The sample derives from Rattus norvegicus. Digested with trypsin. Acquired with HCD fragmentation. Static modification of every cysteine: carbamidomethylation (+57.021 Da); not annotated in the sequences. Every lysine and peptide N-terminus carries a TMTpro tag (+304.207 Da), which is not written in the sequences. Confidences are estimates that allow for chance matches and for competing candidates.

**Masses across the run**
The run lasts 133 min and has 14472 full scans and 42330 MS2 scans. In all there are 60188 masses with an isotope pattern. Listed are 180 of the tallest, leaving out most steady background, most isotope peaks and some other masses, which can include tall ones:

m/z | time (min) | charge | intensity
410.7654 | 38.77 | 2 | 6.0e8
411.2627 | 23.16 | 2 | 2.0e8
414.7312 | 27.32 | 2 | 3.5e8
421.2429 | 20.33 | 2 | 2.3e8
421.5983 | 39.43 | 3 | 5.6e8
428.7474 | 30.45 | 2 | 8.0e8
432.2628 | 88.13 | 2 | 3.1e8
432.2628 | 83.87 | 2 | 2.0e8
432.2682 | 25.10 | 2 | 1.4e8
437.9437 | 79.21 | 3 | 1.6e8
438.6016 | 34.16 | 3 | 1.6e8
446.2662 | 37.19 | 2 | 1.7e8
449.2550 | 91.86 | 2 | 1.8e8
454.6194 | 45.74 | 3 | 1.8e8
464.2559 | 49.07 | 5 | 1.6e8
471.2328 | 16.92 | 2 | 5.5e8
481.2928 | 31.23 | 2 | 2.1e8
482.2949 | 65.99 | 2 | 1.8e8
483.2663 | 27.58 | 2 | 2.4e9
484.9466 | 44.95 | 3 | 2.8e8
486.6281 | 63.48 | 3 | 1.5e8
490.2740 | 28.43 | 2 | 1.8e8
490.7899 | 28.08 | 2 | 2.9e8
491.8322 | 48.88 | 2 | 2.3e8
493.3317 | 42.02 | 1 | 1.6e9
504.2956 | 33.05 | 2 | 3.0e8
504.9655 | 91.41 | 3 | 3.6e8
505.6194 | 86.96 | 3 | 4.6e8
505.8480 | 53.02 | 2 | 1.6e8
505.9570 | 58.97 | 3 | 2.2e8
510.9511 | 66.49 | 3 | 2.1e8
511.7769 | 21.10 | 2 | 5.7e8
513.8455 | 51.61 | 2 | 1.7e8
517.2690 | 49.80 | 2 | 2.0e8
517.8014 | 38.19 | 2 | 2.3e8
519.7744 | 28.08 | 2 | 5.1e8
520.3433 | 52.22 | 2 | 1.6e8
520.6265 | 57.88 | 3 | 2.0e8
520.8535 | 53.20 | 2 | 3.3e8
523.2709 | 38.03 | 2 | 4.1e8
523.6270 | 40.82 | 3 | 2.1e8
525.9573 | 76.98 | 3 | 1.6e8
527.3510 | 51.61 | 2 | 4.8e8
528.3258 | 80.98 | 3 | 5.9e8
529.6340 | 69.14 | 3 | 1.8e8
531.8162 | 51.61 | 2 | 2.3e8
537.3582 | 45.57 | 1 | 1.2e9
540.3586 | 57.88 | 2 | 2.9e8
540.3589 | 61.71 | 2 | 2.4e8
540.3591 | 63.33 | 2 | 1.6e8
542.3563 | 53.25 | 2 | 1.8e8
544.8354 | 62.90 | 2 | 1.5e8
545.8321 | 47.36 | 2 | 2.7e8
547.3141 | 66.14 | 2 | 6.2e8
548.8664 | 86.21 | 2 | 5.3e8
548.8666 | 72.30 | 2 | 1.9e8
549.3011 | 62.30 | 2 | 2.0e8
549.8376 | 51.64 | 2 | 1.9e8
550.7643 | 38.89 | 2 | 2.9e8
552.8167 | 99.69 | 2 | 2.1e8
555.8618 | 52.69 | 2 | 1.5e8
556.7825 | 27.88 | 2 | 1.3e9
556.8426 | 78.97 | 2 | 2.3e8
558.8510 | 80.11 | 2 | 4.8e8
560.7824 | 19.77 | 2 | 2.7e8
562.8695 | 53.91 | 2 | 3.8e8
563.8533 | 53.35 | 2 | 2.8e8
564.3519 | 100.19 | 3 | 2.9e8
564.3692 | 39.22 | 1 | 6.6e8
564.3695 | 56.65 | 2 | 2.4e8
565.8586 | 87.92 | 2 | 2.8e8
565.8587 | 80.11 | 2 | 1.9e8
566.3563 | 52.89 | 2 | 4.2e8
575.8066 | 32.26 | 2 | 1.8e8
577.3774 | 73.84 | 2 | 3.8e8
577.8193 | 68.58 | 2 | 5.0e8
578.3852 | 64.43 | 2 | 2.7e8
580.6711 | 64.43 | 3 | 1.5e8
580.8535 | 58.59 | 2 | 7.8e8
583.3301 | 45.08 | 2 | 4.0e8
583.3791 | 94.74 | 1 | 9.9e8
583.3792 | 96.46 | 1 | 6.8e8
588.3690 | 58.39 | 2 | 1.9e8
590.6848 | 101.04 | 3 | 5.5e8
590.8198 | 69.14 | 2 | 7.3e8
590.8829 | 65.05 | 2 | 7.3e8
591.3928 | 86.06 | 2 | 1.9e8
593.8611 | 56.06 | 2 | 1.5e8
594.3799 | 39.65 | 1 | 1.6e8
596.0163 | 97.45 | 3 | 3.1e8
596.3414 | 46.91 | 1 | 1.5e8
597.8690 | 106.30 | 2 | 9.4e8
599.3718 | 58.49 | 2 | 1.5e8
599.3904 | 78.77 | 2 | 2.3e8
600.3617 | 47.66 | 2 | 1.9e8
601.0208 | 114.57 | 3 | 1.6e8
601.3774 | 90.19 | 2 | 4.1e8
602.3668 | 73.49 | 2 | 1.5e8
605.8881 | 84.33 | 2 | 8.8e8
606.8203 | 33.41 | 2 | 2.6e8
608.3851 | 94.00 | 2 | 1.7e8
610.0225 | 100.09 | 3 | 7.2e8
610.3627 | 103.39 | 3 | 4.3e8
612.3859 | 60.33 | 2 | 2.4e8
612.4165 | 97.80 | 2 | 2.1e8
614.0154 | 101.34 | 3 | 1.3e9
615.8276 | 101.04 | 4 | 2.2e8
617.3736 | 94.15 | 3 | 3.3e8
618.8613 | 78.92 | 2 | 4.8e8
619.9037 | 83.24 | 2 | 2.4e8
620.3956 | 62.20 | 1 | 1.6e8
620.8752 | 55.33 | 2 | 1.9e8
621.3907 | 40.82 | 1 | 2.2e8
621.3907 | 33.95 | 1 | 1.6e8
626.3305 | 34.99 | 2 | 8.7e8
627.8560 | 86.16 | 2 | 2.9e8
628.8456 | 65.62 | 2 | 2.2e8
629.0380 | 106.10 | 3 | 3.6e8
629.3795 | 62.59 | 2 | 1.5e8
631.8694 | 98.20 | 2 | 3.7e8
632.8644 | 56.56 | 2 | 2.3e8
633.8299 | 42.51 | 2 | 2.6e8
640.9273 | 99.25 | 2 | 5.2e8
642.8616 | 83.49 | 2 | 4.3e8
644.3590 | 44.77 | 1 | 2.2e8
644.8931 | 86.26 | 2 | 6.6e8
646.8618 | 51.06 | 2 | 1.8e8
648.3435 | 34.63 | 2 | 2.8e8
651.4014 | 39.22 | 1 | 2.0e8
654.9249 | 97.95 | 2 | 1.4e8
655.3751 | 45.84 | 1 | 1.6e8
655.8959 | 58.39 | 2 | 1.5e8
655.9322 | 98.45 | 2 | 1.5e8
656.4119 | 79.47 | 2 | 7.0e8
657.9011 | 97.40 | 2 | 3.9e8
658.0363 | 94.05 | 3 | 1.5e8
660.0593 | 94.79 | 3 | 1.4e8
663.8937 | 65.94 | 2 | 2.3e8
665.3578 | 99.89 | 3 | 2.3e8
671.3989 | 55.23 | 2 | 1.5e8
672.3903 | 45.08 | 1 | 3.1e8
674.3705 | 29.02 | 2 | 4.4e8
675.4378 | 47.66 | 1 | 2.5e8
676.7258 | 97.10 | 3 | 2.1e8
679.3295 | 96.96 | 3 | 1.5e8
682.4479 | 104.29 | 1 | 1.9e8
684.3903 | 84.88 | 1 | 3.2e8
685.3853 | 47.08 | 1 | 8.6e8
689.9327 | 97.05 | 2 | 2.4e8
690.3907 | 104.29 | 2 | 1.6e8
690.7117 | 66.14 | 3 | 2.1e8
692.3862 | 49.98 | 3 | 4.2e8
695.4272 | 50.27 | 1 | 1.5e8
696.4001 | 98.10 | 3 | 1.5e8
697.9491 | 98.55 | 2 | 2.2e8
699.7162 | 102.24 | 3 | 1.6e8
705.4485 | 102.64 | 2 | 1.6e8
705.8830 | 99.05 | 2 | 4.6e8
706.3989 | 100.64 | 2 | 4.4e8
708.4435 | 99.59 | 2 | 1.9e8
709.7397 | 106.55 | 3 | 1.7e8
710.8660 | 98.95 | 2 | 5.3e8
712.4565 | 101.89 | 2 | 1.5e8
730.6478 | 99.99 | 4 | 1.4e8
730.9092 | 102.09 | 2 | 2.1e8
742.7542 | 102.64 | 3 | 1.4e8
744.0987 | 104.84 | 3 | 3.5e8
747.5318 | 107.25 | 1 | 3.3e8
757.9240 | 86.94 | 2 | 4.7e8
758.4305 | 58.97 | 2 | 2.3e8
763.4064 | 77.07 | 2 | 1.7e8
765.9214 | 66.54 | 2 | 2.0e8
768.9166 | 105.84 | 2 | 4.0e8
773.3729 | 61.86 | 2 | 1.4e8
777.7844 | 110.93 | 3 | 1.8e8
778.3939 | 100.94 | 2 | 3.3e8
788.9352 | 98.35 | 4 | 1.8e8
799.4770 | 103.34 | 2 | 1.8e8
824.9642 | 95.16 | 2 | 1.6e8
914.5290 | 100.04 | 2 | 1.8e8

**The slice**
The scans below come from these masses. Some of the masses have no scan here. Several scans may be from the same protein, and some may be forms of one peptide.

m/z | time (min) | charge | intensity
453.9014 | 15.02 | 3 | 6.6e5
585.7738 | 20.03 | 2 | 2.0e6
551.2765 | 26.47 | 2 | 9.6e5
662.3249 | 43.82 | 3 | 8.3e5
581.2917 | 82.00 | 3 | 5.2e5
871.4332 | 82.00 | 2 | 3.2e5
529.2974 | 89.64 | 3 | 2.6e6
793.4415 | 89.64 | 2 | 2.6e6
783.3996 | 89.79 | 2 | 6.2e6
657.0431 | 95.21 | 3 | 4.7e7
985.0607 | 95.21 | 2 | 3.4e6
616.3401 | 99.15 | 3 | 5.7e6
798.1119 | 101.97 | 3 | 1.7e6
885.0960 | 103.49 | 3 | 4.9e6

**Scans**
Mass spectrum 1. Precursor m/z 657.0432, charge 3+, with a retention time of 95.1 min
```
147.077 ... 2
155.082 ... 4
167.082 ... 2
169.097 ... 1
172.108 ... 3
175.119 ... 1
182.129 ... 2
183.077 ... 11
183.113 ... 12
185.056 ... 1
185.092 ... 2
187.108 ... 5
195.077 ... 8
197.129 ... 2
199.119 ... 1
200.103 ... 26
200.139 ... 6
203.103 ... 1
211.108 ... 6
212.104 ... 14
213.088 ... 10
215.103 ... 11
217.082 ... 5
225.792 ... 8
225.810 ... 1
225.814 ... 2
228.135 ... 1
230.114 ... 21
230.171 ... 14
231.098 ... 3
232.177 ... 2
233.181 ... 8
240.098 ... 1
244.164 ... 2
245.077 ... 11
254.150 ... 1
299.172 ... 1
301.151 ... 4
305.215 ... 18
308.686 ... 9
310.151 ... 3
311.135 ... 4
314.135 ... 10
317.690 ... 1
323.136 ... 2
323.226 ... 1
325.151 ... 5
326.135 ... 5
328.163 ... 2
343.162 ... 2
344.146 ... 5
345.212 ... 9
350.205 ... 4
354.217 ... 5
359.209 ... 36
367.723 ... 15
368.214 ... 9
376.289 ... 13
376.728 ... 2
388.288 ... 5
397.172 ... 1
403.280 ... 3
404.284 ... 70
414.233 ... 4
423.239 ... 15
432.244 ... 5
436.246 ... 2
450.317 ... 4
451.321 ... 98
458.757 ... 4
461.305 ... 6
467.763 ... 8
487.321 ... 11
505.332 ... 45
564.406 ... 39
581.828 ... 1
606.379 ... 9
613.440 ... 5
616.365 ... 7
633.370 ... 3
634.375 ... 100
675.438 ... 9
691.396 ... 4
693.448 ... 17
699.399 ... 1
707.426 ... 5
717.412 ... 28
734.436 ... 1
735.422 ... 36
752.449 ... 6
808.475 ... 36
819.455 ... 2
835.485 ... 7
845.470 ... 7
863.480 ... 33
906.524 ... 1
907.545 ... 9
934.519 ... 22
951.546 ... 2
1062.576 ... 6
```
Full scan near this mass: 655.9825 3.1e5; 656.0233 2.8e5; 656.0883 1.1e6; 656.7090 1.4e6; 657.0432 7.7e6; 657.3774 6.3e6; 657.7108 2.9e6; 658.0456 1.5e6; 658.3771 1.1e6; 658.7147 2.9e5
Fragment assignments: 451.321 (y1); 564.406 (y2); 693.448 (y3); 808.475 (y4); 907.545 (y5); 404.284 (b1); 505.332 (b2); 634.375 (b3); 735.422 (b4); 863.480 (b5); 934.519 (b6); 1062.576 (b7); 675.438 (y3-H2O); 487.321 (b2-H2O); 616.365 (b3-H2O); 717.412 (b4-H2O); 845.470 (b5-H2O); 376.289 (a1); 606.379 (a3); 707.426 (a4); 835.485 (a5); 906.524 (a6); 172.108 (QA-CO internal); 187.108 (VD-CO internal); 200.103 (QA internal); 200.139 (QV-CO internal); 203.103 (TE-CO internal); 212.104 (TQ-H2O internal); 213.088 (TE-H2O internal); 215.103 (VD internal); 217.082 (DE-CO internal); 228.135 (QV internal); 230.114 (TQ internal); 231.098 (TE internal); 245.077 (DE internal); 299.172 (AQV internal); 301.151 (TQA internal); 326.135 (VDE-H2O internal); 328.163 (QAQ internal); 343.162 (QVD internal); 344.146 (VDE internal); 305.215 (tag ion)
Shortlist:
- VTETQAQVDELK [99%]

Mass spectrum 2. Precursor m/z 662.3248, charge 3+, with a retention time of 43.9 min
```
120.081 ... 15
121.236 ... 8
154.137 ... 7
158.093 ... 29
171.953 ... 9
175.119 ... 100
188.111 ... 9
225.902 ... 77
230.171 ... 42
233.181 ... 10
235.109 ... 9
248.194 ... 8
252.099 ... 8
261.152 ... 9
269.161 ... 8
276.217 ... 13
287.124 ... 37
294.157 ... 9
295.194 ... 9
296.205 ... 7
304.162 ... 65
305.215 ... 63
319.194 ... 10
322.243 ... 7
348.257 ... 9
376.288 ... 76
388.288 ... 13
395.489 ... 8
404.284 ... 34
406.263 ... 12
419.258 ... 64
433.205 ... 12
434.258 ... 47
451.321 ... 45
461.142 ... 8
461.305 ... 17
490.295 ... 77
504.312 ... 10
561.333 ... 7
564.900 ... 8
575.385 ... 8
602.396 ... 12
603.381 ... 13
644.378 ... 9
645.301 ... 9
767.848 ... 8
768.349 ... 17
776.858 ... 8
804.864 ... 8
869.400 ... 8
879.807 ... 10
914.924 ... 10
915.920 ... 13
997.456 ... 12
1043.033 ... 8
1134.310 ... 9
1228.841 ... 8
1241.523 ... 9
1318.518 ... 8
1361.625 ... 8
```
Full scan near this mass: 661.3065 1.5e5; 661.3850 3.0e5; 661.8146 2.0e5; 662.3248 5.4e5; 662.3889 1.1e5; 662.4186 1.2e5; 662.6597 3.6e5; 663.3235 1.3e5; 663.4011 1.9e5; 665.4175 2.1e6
Fragment assignments: 175.119 (y1); 304.162 (y2); 433.205 (y3); 768.349 (y6); 869.400 (y7); 997.456 (y8); 1241.523 (y10); 434.258 (b1); 158.093 (y1-NH3); 767.848 (y13-NH3++); 406.263 (a1); 120.081 (F immonium); 305.215 (tag ion)
Shortlist:
- EPGRDEQTTFSEER [99%]

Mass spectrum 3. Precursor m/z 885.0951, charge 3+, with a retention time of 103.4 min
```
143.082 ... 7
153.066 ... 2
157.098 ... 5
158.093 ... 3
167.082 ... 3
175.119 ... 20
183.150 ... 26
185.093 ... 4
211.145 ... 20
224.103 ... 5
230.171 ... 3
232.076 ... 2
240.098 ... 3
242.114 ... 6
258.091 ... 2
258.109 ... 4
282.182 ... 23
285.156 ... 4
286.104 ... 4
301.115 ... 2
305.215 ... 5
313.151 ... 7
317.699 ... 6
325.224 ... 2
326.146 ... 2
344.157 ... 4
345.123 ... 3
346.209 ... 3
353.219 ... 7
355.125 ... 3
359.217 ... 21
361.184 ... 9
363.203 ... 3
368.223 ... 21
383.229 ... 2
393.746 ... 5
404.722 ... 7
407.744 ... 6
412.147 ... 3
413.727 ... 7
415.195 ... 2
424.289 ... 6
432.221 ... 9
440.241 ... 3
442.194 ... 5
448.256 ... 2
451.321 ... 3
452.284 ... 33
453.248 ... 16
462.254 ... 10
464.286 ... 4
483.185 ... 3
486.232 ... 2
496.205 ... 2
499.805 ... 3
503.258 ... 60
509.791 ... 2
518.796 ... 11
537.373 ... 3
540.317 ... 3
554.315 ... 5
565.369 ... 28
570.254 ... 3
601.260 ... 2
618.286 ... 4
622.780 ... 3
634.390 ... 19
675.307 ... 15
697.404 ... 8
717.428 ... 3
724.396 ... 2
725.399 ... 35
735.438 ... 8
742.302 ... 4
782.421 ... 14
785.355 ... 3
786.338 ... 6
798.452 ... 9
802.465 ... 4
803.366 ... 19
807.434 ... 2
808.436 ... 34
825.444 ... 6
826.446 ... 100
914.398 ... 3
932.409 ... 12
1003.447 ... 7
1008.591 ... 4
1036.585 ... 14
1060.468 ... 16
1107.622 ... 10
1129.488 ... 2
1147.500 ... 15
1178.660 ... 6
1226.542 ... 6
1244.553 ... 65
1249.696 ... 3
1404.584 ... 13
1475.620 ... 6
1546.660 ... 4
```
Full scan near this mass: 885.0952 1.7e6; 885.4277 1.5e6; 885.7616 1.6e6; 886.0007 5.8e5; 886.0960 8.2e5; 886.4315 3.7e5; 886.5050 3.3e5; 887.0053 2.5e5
Fragment assignments: 175.119 (y1); 361.184 (y3); 432.221 (y4); 503.258 (y5); 618.286 (y6); 675.307 (y7); 803.366 (y8); 932.409 (y9); 1003.447 (y10); 1060.468 (y11); 1147.500 (y12); 1244.553 (y13); 622.780 (y13++); 1404.584 (y14); 1475.620 (y15); 1546.660 (y16); 452.284 (b1); 565.369 (b2); 725.399 (b3); 826.446 (b4); 1036.585 (b6); 1107.622 (b7); 1178.660 (b8); 1249.696 (b9); 158.093 (y1-NH3); 344.157 (y3-NH3); 415.195 (y4-NH3); 486.232 (y5-NH3); 601.260 (y6-NH3); 785.355 (y8-H2O); 786.338 (y8-NH3); 914.398 (y9-H2O); 1129.488 (y12-H2O); 1226.542 (y13-H2O); 808.436 (b4-H2O); 424.289 (a1); 537.373 (a2); 697.404 (a3); 798.452 (a4); 1008.591 (a6); 143.082 (AA internal); 157.098 (PS-CO internal); 167.082 (PS-H2O internal); 183.150 (PL-CO internal); 185.093 (PS internal); 211.145 (PL internal); 224.103 (PSG-H2O internal); 232.076 (AC internal); 240.098 (EQ-H2O internal); 242.114 (PSG internal); 258.091 (CP internal); 258.109 (EQ internal); 282.182 (PLA internal); 301.115 (QGD internal); 313.151 (PSGA internal); 345.123 (CPS internal); 353.219 (PLAA internal); 383.229 (TPLA internal); 442.194 (PSGAE internal); 570.254 (PSGAEQ internal); 305.215 (tag ion)
Shortlist:
- FLCTPLAAACPSGAEQGDAAGER [99%]

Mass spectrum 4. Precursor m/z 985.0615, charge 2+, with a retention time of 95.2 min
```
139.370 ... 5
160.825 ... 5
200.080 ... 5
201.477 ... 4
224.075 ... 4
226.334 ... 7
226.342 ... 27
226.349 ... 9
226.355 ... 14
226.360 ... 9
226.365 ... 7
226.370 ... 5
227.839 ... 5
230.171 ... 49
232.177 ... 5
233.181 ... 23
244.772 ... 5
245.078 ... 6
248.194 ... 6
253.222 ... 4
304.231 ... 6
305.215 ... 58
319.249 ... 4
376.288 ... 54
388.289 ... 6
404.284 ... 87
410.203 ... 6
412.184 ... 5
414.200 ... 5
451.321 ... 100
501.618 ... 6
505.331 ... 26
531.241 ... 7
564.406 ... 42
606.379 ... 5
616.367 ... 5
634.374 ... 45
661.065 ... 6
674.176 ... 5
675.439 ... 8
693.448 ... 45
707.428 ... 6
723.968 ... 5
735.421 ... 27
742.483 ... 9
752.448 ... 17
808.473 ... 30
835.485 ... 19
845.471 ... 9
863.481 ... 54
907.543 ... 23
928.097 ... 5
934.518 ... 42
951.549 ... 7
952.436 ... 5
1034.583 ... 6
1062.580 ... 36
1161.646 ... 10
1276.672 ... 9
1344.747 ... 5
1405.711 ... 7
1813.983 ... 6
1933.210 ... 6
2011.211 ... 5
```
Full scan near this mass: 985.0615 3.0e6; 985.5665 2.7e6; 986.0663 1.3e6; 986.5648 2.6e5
Same neutral mass as scan 1, in a different charge state and at about the same time. Shared peaks include scan 1's b5, b6, b7, y1, y2, y3, y4 and y5.
Fragment assignments: 451.321 (y1); 564.406 (y2); 693.448 (y3); 808.473 (y4); 907.543 (y5); 404.284 (b1); 505.331 (b2); 634.374 (b3); 735.421 (b4); 863.481 (b5); 934.518 (b6); 1062.580 (b7); 1161.646 (b8); 1276.672 (b9); 1405.711 (b10); 675.439 (y3-H2O); 616.367 (b3-H2O); 845.471 (b5-H2O); 376.288 (a1); 606.379 (a3); 707.428 (a4); 835.485 (a5); 1034.583 (a7); 245.078 (DE internal); 414.200 (AQVD internal); 305.215 (tag ion)
Shortlist:
- VTETQAQVDELK [99%]

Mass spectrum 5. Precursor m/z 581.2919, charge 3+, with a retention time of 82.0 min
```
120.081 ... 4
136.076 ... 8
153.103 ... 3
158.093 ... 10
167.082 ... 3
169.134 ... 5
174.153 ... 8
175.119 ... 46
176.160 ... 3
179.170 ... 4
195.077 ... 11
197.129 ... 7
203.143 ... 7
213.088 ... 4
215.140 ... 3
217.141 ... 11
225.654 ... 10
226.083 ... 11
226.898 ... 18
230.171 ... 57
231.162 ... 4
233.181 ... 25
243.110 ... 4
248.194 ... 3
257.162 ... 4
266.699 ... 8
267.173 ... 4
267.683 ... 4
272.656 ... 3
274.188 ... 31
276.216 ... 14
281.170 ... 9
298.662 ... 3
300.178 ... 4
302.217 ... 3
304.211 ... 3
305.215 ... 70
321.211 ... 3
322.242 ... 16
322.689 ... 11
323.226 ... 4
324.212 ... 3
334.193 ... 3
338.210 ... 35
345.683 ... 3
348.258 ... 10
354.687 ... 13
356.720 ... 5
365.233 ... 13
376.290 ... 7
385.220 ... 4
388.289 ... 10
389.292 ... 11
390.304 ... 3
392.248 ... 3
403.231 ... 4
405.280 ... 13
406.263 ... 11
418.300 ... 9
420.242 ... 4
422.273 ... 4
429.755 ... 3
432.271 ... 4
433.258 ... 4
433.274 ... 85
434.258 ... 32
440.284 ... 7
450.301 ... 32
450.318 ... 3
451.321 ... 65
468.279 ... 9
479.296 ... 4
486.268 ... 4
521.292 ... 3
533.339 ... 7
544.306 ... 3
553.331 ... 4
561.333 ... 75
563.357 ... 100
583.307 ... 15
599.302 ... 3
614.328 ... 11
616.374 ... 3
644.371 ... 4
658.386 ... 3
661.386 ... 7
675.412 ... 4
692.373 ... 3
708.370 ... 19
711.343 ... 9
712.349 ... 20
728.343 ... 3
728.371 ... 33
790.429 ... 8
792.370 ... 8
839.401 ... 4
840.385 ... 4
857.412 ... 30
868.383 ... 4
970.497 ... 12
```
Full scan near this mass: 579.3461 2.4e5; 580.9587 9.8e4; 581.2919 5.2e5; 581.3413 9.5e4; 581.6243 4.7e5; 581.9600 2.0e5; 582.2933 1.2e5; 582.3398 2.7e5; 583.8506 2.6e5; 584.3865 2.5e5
Fragment assignments: 175.119 (y1); 274.188 (y2); 403.231 (y3); 792.370 (y6); 433.274 (b1); 561.333 (b2); 708.370 (b3); 158.093 (y1-NH3); 257.162 (y2-NH3); 385.220 (y3-H2O); 486.268 (y4-CH4SO); 614.328 (y5-CH4SO); 728.371 (y6-CH4SO); 857.412 (y7-CH4SO); 970.497 (y8-CH4SO); 544.306 (b2-NH3); 644.371 (b3-CH4SO); 405.280 (a1); 533.339 (a2); 305.215 (tag ion)
Shortlist:
- QQM[Oxidation]LENQM[Oxidation]EVR [99%]

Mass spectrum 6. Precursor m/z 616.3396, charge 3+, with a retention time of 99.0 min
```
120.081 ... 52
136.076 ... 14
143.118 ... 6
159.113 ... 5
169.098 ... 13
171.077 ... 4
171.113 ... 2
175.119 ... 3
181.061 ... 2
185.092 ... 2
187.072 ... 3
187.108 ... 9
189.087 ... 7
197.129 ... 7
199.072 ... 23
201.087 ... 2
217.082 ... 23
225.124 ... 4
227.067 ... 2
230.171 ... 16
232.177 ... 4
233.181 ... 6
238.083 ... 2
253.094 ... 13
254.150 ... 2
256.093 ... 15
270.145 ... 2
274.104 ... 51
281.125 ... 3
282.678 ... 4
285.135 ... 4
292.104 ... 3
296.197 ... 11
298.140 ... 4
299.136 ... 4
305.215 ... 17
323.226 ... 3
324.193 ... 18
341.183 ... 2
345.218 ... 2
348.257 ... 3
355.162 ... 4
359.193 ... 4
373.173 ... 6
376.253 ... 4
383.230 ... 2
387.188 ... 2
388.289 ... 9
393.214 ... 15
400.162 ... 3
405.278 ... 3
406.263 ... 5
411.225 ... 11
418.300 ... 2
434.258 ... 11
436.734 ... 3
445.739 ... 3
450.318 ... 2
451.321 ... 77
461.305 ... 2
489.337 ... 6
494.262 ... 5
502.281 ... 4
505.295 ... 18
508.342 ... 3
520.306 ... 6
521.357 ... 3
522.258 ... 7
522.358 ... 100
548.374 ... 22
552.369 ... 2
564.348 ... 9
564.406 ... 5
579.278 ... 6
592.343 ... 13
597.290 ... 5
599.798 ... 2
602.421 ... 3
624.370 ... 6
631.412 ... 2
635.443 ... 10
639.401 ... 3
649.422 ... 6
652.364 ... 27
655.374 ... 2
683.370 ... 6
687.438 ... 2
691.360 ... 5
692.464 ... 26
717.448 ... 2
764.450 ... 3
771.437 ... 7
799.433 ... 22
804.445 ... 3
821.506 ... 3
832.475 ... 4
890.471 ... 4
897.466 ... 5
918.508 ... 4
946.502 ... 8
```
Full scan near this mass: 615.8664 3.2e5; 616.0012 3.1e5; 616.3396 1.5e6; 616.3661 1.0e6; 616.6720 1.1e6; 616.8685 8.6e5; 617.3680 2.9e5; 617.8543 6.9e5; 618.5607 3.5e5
Fragment assignments: 451.321 (y1); 548.374 (y2); 649.422 (y3); 764.450 (y4); 434.258 (b1); 505.295 (b2); 652.364 (b3); 799.433 (b4); 946.502 (b5); 599.798 (b7++); 631.412 (y3-H2O); 406.263 (a1); 624.370 (a3); 771.437 (a4); 918.508 (a5); 400.162 (FHD internal); 120.081 (F immonium); 305.215 (tag ion)
Shortlist:
- EAFFFHDTPK [99%]

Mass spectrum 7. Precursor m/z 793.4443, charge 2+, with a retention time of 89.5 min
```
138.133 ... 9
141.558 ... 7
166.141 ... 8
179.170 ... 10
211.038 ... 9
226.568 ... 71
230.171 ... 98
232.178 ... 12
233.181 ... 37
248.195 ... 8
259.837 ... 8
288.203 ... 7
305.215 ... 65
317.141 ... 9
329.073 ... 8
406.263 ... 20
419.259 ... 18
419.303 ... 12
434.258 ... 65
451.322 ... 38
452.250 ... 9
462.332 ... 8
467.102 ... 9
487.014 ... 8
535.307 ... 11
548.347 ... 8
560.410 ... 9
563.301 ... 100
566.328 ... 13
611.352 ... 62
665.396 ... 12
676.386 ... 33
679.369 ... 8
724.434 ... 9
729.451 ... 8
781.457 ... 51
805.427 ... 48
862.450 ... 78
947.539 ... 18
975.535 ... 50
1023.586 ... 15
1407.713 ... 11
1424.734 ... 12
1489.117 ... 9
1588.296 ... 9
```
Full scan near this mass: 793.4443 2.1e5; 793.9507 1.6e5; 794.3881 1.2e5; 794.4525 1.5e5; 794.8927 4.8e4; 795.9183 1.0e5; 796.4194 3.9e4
Fragment assignments: 451.322 (y1); 611.352 (y2); 724.434 (y3); 781.457 (y4); 1023.586 (y6); 434.258 (b1); 563.301 (b2); 676.386 (b3); 805.427 (b4); 862.450 (b5); 975.535 (b6); 406.263 (a1); 535.307 (a2); 947.539 (a6); 305.215 (tag ion)
Shortlist:
- EELEGICK [99%]

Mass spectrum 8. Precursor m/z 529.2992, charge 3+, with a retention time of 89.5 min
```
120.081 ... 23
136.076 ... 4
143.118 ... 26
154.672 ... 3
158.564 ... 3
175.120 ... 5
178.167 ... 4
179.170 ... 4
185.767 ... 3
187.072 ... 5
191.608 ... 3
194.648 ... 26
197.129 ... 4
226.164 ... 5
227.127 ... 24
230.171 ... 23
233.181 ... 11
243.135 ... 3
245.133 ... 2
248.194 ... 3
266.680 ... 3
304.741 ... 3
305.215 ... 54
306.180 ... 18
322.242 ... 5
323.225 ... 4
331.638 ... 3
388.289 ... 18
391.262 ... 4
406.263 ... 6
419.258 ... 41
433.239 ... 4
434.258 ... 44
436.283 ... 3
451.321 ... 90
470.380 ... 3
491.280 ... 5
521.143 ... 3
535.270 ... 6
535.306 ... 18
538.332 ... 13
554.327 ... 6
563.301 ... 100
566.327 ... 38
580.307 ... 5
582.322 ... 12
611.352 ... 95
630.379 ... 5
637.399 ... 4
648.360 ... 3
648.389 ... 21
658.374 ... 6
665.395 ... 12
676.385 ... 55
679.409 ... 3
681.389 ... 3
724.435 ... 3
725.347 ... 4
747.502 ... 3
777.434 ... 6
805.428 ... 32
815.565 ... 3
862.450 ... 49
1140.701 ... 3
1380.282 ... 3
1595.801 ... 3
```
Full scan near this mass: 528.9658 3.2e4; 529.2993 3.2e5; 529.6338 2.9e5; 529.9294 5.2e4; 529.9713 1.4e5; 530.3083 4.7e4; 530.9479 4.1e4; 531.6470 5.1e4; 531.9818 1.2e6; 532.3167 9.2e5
Same neutral mass as scan 7, at another charge and at about the same time. Shared peaks include that scan's b1, b2, b3, b4, b5, y1, y2 and y3.
Fragment assignments: 451.321 (y1); 226.164 (y1++); 611.352 (y2); 306.180 (y2++); 724.435 (y3); 434.258 (b1); 563.301 (b2); 676.385 (b3); 805.428 (b4); 862.450 (b5); 658.374 (b3-H2O); 406.263 (a1); 535.306 (a2); 648.389 (a3); 777.434 (a4); 187.072 (EG internal); 243.135 (EL internal); 305.215 (tag ion)
Shortlist:
- EELEGICK [99%]

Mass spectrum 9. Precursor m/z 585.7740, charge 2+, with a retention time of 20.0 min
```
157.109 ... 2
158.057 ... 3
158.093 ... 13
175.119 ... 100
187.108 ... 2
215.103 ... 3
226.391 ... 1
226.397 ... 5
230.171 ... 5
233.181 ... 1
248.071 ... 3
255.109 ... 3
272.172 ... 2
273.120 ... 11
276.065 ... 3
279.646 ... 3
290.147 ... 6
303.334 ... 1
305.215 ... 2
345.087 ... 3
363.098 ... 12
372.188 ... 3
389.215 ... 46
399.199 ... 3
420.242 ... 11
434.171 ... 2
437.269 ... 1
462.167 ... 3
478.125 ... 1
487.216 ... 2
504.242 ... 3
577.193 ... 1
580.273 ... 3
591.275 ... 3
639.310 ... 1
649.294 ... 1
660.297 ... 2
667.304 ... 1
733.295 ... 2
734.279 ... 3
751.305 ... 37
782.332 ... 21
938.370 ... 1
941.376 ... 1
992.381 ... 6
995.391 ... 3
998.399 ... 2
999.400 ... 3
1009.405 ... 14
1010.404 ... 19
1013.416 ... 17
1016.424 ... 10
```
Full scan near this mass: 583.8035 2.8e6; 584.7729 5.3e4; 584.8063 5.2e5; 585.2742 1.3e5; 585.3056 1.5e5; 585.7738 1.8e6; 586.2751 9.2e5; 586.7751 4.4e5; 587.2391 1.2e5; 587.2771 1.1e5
Fragment assignments: 175.119 (y1); 290.147 (y2); 389.215 (y3); 504.242 (y4); 591.275 (y5); 751.305 (y6); 420.242 (b1); 580.273 (b2); 667.304 (b3); 782.332 (b4); 157.109 (y1-H2O); 158.093 (y1-NH3); 273.120 (y2-NH3); 372.188 (y3-NH3); 487.216 (y4-NH3); 733.295 (y6-H2O); 734.279 (y6-NH3); 649.294 (b3-H2O); 639.310 (a3); 187.108 (DV-CO internal); 215.103 (DV internal); 248.071 (CS internal); 345.087 (CSD-H2O internal); 363.098 (CSD internal); 462.167 (CSDV internal); 305.215 (tag ion)
Shortlist:
- DCSDVDR [99%]

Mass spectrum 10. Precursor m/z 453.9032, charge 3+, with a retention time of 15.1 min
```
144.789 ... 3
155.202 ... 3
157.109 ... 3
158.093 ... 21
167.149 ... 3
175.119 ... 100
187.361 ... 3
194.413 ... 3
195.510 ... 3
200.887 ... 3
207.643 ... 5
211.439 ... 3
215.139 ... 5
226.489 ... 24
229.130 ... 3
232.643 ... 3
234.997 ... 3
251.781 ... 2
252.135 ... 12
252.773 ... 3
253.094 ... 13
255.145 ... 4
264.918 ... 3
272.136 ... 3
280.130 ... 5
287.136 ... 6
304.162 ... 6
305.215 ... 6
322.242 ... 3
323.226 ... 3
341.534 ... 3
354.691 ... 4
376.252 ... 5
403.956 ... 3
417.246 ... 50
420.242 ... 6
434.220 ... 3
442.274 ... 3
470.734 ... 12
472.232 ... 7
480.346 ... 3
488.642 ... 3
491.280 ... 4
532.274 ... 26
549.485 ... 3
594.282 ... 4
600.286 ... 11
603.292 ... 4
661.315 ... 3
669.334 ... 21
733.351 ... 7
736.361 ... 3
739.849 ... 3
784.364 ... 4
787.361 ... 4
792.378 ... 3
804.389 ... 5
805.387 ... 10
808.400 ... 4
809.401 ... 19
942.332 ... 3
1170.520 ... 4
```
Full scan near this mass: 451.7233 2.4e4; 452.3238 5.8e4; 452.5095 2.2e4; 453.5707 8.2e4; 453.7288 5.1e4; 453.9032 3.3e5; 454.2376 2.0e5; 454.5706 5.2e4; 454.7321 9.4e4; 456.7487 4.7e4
Fragment assignments: 175.119 (y1); 304.162 (y2); 417.246 (y3); 532.274 (y4); 669.334 (y5); 784.364 (y6); 470.734 (y7++); 420.242 (b1); 472.232 (b5++); 157.109 (y1-H2O); 158.093 (y1-NH3); 287.136 (y2-NH3); 253.094 (DH internal); 272.136 (RD internal); 305.215 (tag ion)
Shortlist:
- DRDHDLER [99%]

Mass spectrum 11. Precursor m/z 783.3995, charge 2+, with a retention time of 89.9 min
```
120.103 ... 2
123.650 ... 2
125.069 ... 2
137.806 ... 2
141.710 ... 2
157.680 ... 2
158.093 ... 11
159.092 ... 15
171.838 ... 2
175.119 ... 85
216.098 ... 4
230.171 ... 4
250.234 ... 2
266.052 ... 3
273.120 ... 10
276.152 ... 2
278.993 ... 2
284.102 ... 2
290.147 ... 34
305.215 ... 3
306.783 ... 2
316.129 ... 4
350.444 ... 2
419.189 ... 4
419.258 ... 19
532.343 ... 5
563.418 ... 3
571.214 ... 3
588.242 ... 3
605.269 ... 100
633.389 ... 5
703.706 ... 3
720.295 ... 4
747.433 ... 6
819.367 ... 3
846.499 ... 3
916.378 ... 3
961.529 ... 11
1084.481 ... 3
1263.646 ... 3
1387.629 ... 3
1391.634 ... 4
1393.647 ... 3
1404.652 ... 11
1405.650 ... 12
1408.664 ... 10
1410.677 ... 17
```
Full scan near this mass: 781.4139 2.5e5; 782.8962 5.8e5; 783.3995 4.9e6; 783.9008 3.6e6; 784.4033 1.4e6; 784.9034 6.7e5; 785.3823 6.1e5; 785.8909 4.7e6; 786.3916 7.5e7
Fragment assignments: 175.119 (y1); 290.147 (y2); 419.189 (y3); 605.269 (y4); 720.295 (y5); 819.367 (y6); 419.258 (b1); 532.343 (b2); 633.389 (b3); 747.433 (b4); 846.499 (b5); 961.529 (b6); 158.093 (y1-NH3); 273.120 (y2-NH3); 588.242 (y4-NH3); 916.378 (y7-NH3); 216.098 (TN internal); 316.129 (WE internal); 159.092 (W immonium); 305.215 (tag ion)
Shortlist:
- NLTNVDWEDR [99%]

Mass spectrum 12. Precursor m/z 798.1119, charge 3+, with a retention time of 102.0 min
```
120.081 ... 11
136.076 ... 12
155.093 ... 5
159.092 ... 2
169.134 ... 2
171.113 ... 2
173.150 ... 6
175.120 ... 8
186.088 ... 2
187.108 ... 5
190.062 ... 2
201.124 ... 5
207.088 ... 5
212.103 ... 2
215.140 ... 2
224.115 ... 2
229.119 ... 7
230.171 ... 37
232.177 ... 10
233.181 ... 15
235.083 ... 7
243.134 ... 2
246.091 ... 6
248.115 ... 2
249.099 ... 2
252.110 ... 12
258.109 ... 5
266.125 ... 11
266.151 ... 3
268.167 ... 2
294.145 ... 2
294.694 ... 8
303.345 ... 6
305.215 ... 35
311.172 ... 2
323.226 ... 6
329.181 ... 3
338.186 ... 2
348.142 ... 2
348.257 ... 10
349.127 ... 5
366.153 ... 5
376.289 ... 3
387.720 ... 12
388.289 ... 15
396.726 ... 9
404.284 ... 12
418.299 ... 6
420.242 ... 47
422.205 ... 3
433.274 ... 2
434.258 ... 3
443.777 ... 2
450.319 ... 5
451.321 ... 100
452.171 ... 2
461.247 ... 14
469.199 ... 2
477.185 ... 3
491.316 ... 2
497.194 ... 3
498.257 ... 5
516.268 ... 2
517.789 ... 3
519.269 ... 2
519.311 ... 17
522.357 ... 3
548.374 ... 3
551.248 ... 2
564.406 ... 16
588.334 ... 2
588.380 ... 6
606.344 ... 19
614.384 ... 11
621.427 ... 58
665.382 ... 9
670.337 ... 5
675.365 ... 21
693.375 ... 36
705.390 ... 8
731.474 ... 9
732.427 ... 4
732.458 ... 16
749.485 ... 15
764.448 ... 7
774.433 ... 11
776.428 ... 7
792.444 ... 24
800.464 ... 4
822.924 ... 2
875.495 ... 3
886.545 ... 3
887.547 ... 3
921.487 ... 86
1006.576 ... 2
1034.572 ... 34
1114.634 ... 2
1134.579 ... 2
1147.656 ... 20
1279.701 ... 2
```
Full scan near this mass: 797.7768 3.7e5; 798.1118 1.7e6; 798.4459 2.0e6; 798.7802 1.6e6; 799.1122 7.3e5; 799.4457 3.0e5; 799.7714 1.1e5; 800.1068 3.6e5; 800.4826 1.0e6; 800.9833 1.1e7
Fragment assignments: 451.321 (y1); 564.406 (y2); 621.427 (y3); 749.485 (y4); 886.545 (y5); 443.777 (y5++); 1114.634 (y7); 420.242 (b1); 519.311 (b2); 606.344 (b3); 693.375 (b4); 792.444 (b5); 921.487 (b6); 1034.572 (b7); 1147.656 (b8); 731.474 (y4-H2O); 732.458 (y4-NH3); 588.334 (b3-H2O); 675.365 (b4-H2O); 774.433 (b5-H2O); 491.316 (a2); 665.382 (a4); 764.448 (a5); 1006.576 (a7); 171.113 (GI internal); 186.088 (QG internal); 187.108 (VS internal); 201.124 (VE-CO internal); 215.140 (EL-CO internal); 224.115 (NH-CO internal); 229.119 (VE internal); 243.134 (EL internal); 246.091 (MN internal); 252.110 (NH internal); 266.125 (HQ internal); 366.153 (NNH internal); 497.194 (MNNH internal); 305.215 (tag ion); 887.547 (y5 isotope)
Shortlist:
- DVSSVELLMNNHQGIK [99%]

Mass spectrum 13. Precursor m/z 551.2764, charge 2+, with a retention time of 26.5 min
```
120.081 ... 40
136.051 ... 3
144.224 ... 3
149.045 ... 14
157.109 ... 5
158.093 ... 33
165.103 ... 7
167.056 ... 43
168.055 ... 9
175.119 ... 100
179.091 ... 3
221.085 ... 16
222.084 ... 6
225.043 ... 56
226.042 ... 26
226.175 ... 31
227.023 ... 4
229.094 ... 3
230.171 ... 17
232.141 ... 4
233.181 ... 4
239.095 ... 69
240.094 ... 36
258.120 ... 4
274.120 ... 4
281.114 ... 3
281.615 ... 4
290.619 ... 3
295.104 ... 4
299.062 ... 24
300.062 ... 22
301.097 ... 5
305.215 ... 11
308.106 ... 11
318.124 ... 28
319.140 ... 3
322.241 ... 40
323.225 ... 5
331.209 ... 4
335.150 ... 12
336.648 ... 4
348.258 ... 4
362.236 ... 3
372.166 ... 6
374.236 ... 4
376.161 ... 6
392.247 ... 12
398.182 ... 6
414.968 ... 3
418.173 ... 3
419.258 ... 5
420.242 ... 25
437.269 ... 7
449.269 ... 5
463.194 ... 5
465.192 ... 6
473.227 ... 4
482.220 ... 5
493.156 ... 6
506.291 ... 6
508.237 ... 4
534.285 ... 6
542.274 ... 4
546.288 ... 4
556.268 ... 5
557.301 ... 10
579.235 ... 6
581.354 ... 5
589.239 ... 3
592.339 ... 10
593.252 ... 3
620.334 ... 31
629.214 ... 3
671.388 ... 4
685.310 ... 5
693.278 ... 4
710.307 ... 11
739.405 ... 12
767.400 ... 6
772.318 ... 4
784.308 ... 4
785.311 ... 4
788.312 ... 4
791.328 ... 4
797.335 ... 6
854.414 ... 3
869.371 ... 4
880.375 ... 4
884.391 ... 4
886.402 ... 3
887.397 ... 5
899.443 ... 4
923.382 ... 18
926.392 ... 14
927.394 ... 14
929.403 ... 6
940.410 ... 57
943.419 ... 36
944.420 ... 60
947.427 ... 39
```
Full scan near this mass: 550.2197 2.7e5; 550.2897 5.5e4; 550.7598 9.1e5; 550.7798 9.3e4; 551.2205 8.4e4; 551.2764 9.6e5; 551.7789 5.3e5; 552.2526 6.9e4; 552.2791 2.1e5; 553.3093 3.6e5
Fragment assignments: 175.119 (y1); 335.150 (y2); 482.220 (y3); 710.307 (y6); 392.247 (b1); 449.269 (b2); 506.291 (b3); 620.334 (b4); 767.400 (b5); 157.109 (y1-H2O); 158.093 (y1-NH3); 318.124 (y2-NH3); 465.192 (y3-NH3); 579.235 (y4-NH3); 693.278 (y6-NH3); 592.339 (a4); 739.405 (a5); 542.274 (prec-H2O++); 229.094 (GGN internal); 319.140 (GNF internal); 376.161 (GGNF internal); 120.081 (F immonium); 305.215 (tag ion)
Shortlist:
- SGGNFCR [98%]

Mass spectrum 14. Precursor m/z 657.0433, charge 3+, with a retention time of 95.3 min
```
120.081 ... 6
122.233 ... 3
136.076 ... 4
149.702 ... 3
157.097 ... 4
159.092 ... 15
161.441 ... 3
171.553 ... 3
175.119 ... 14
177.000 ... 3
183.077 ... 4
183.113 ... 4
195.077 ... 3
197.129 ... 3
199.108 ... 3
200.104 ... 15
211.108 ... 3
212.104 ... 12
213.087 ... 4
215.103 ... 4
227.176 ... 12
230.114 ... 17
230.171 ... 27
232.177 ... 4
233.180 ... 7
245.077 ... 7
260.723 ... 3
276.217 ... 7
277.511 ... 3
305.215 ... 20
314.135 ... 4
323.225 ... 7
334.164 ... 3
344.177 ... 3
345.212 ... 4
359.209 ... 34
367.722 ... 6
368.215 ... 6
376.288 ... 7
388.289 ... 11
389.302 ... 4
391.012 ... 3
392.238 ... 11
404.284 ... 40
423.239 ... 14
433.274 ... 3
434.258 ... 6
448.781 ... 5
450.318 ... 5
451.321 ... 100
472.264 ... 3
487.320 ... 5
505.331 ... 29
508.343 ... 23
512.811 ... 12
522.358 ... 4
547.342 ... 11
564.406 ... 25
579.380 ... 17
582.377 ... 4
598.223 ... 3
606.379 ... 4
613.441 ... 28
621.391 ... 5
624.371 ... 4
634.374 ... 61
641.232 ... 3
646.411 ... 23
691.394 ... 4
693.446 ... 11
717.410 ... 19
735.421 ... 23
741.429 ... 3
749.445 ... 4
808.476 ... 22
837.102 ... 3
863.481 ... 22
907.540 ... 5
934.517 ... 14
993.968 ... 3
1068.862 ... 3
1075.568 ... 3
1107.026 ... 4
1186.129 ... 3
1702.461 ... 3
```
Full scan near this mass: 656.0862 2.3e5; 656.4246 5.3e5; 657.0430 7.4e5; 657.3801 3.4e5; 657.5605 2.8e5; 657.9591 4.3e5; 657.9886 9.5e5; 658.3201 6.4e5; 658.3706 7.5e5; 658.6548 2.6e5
The same precursor as scan 1 and at about the same time. The peaks in common include that scan's b4, b5, b6, y1, y2, y3, y4 and y5.
Fragment assignments: 451.321 (y1); 564.406 (y2); 693.446 (y3); 808.476 (y4); 907.540 (y5); 404.284 (b1); 505.331 (b2); 634.374 (b3); 735.421 (b4); 863.481 (b5); 934.517 (b6); 487.320 (b2-H2O); 717.410 (b4-H2O); 376.288 (a1); 606.379 (a3); 200.104 (QA internal); 212.104 (TQ-H2O internal); 215.103 (VD internal); 230.114 (TQ internal); 245.077 (DE internal); 305.215 (tag ion)
Shortlist:
- VTETQAQVDELK [99%]

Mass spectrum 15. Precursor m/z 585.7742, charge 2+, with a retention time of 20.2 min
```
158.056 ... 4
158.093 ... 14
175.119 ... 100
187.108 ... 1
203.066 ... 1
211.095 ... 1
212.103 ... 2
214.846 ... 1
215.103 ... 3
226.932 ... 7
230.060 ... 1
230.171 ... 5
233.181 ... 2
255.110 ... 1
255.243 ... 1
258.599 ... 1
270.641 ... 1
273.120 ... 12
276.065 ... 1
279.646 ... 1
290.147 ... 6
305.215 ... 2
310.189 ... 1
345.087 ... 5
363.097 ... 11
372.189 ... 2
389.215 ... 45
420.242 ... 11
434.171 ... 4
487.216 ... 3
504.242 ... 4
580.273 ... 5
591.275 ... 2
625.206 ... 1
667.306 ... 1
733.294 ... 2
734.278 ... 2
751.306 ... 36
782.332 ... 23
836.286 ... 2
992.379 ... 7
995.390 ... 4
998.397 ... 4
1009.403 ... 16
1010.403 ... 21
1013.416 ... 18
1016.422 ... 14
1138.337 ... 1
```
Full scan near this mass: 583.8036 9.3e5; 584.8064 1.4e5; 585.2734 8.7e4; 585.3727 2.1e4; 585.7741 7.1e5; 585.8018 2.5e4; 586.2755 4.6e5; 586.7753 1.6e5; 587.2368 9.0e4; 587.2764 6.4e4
Same precursor as scan 9 and at about the same time. Shared peaks include scan 9's b3, b4, y1, y2, y3, y4, y5 and y6.
Fragment assignments: 175.119 (y1); 290.147 (y2); 389.215 (y3); 504.242 (y4); 591.275 (y5); 751.306 (y6); 420.242 (b1); 580.273 (b2); 667.306 (b3); 782.332 (b4); 158.093 (y1-NH3); 273.120 (y2-NH3); 372.189 (y3-NH3); 487.216 (y4-NH3); 733.294 (y6-H2O); 734.278 (y6-NH3); 187.108 (DV-CO internal); 203.066 (SD internal); 215.103 (DV internal); 345.087 (CSD-H2O internal); 363.097 (CSD internal); 305.215 (tag ion)
Shortlist:
- DCSDVDR [99%]

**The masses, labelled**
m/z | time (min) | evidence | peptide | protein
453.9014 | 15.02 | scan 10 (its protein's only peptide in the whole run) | DRDHDLER | Pde4dip (rests on one peptide)
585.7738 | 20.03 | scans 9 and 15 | DCSDVDR | Grin2a
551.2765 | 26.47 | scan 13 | SGGNFCR | Grin2b
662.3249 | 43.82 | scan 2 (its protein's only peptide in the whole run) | EPGRDEQTTFSEER | Ccdc141 (rests on one peptide)
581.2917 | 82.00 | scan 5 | QQM[Oxidation]LENQM[Oxidation]EVR | Sptbn1
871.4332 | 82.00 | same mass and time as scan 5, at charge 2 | QQM[Oxidation]LENQM[Oxidation]EVR | Sptbn1
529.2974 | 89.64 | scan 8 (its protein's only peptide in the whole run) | EELEGICK | Sart3 (rests on one peptide)
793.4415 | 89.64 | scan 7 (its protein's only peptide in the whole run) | EELEGICK | Sart3 (rests on one peptide)
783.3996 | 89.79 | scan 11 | NLTNVDWEDR | Grin2b
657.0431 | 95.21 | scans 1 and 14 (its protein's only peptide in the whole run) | VTETQAQVDELK | Vamp7 (rests on one peptide)
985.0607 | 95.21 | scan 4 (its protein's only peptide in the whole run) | VTETQAQVDELK | Vamp7 (rests on one peptide)
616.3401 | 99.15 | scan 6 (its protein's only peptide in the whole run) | EAFFFHDTPK | Inpp5b (rests on one peptide)
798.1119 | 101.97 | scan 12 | DVSSVELLMNNHQGIK | Sptbn1
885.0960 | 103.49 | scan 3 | FLCTPLAAACPSGAEQGDAAGER | Nptxr

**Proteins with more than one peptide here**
- Scans 5 and 12: 2 peptides of Spectrin beta chain (Sptbn1, A6JQC5). These scans cover residues 1422-1432 and 1942-1957 of its 2363 residues.
- Scans 11 and 13: 2 peptides of Glutamate receptor ionotropic, NMDA 2B (Grin2b, Q00960). These scans cover residues 1200-1216 of its 1482 residues.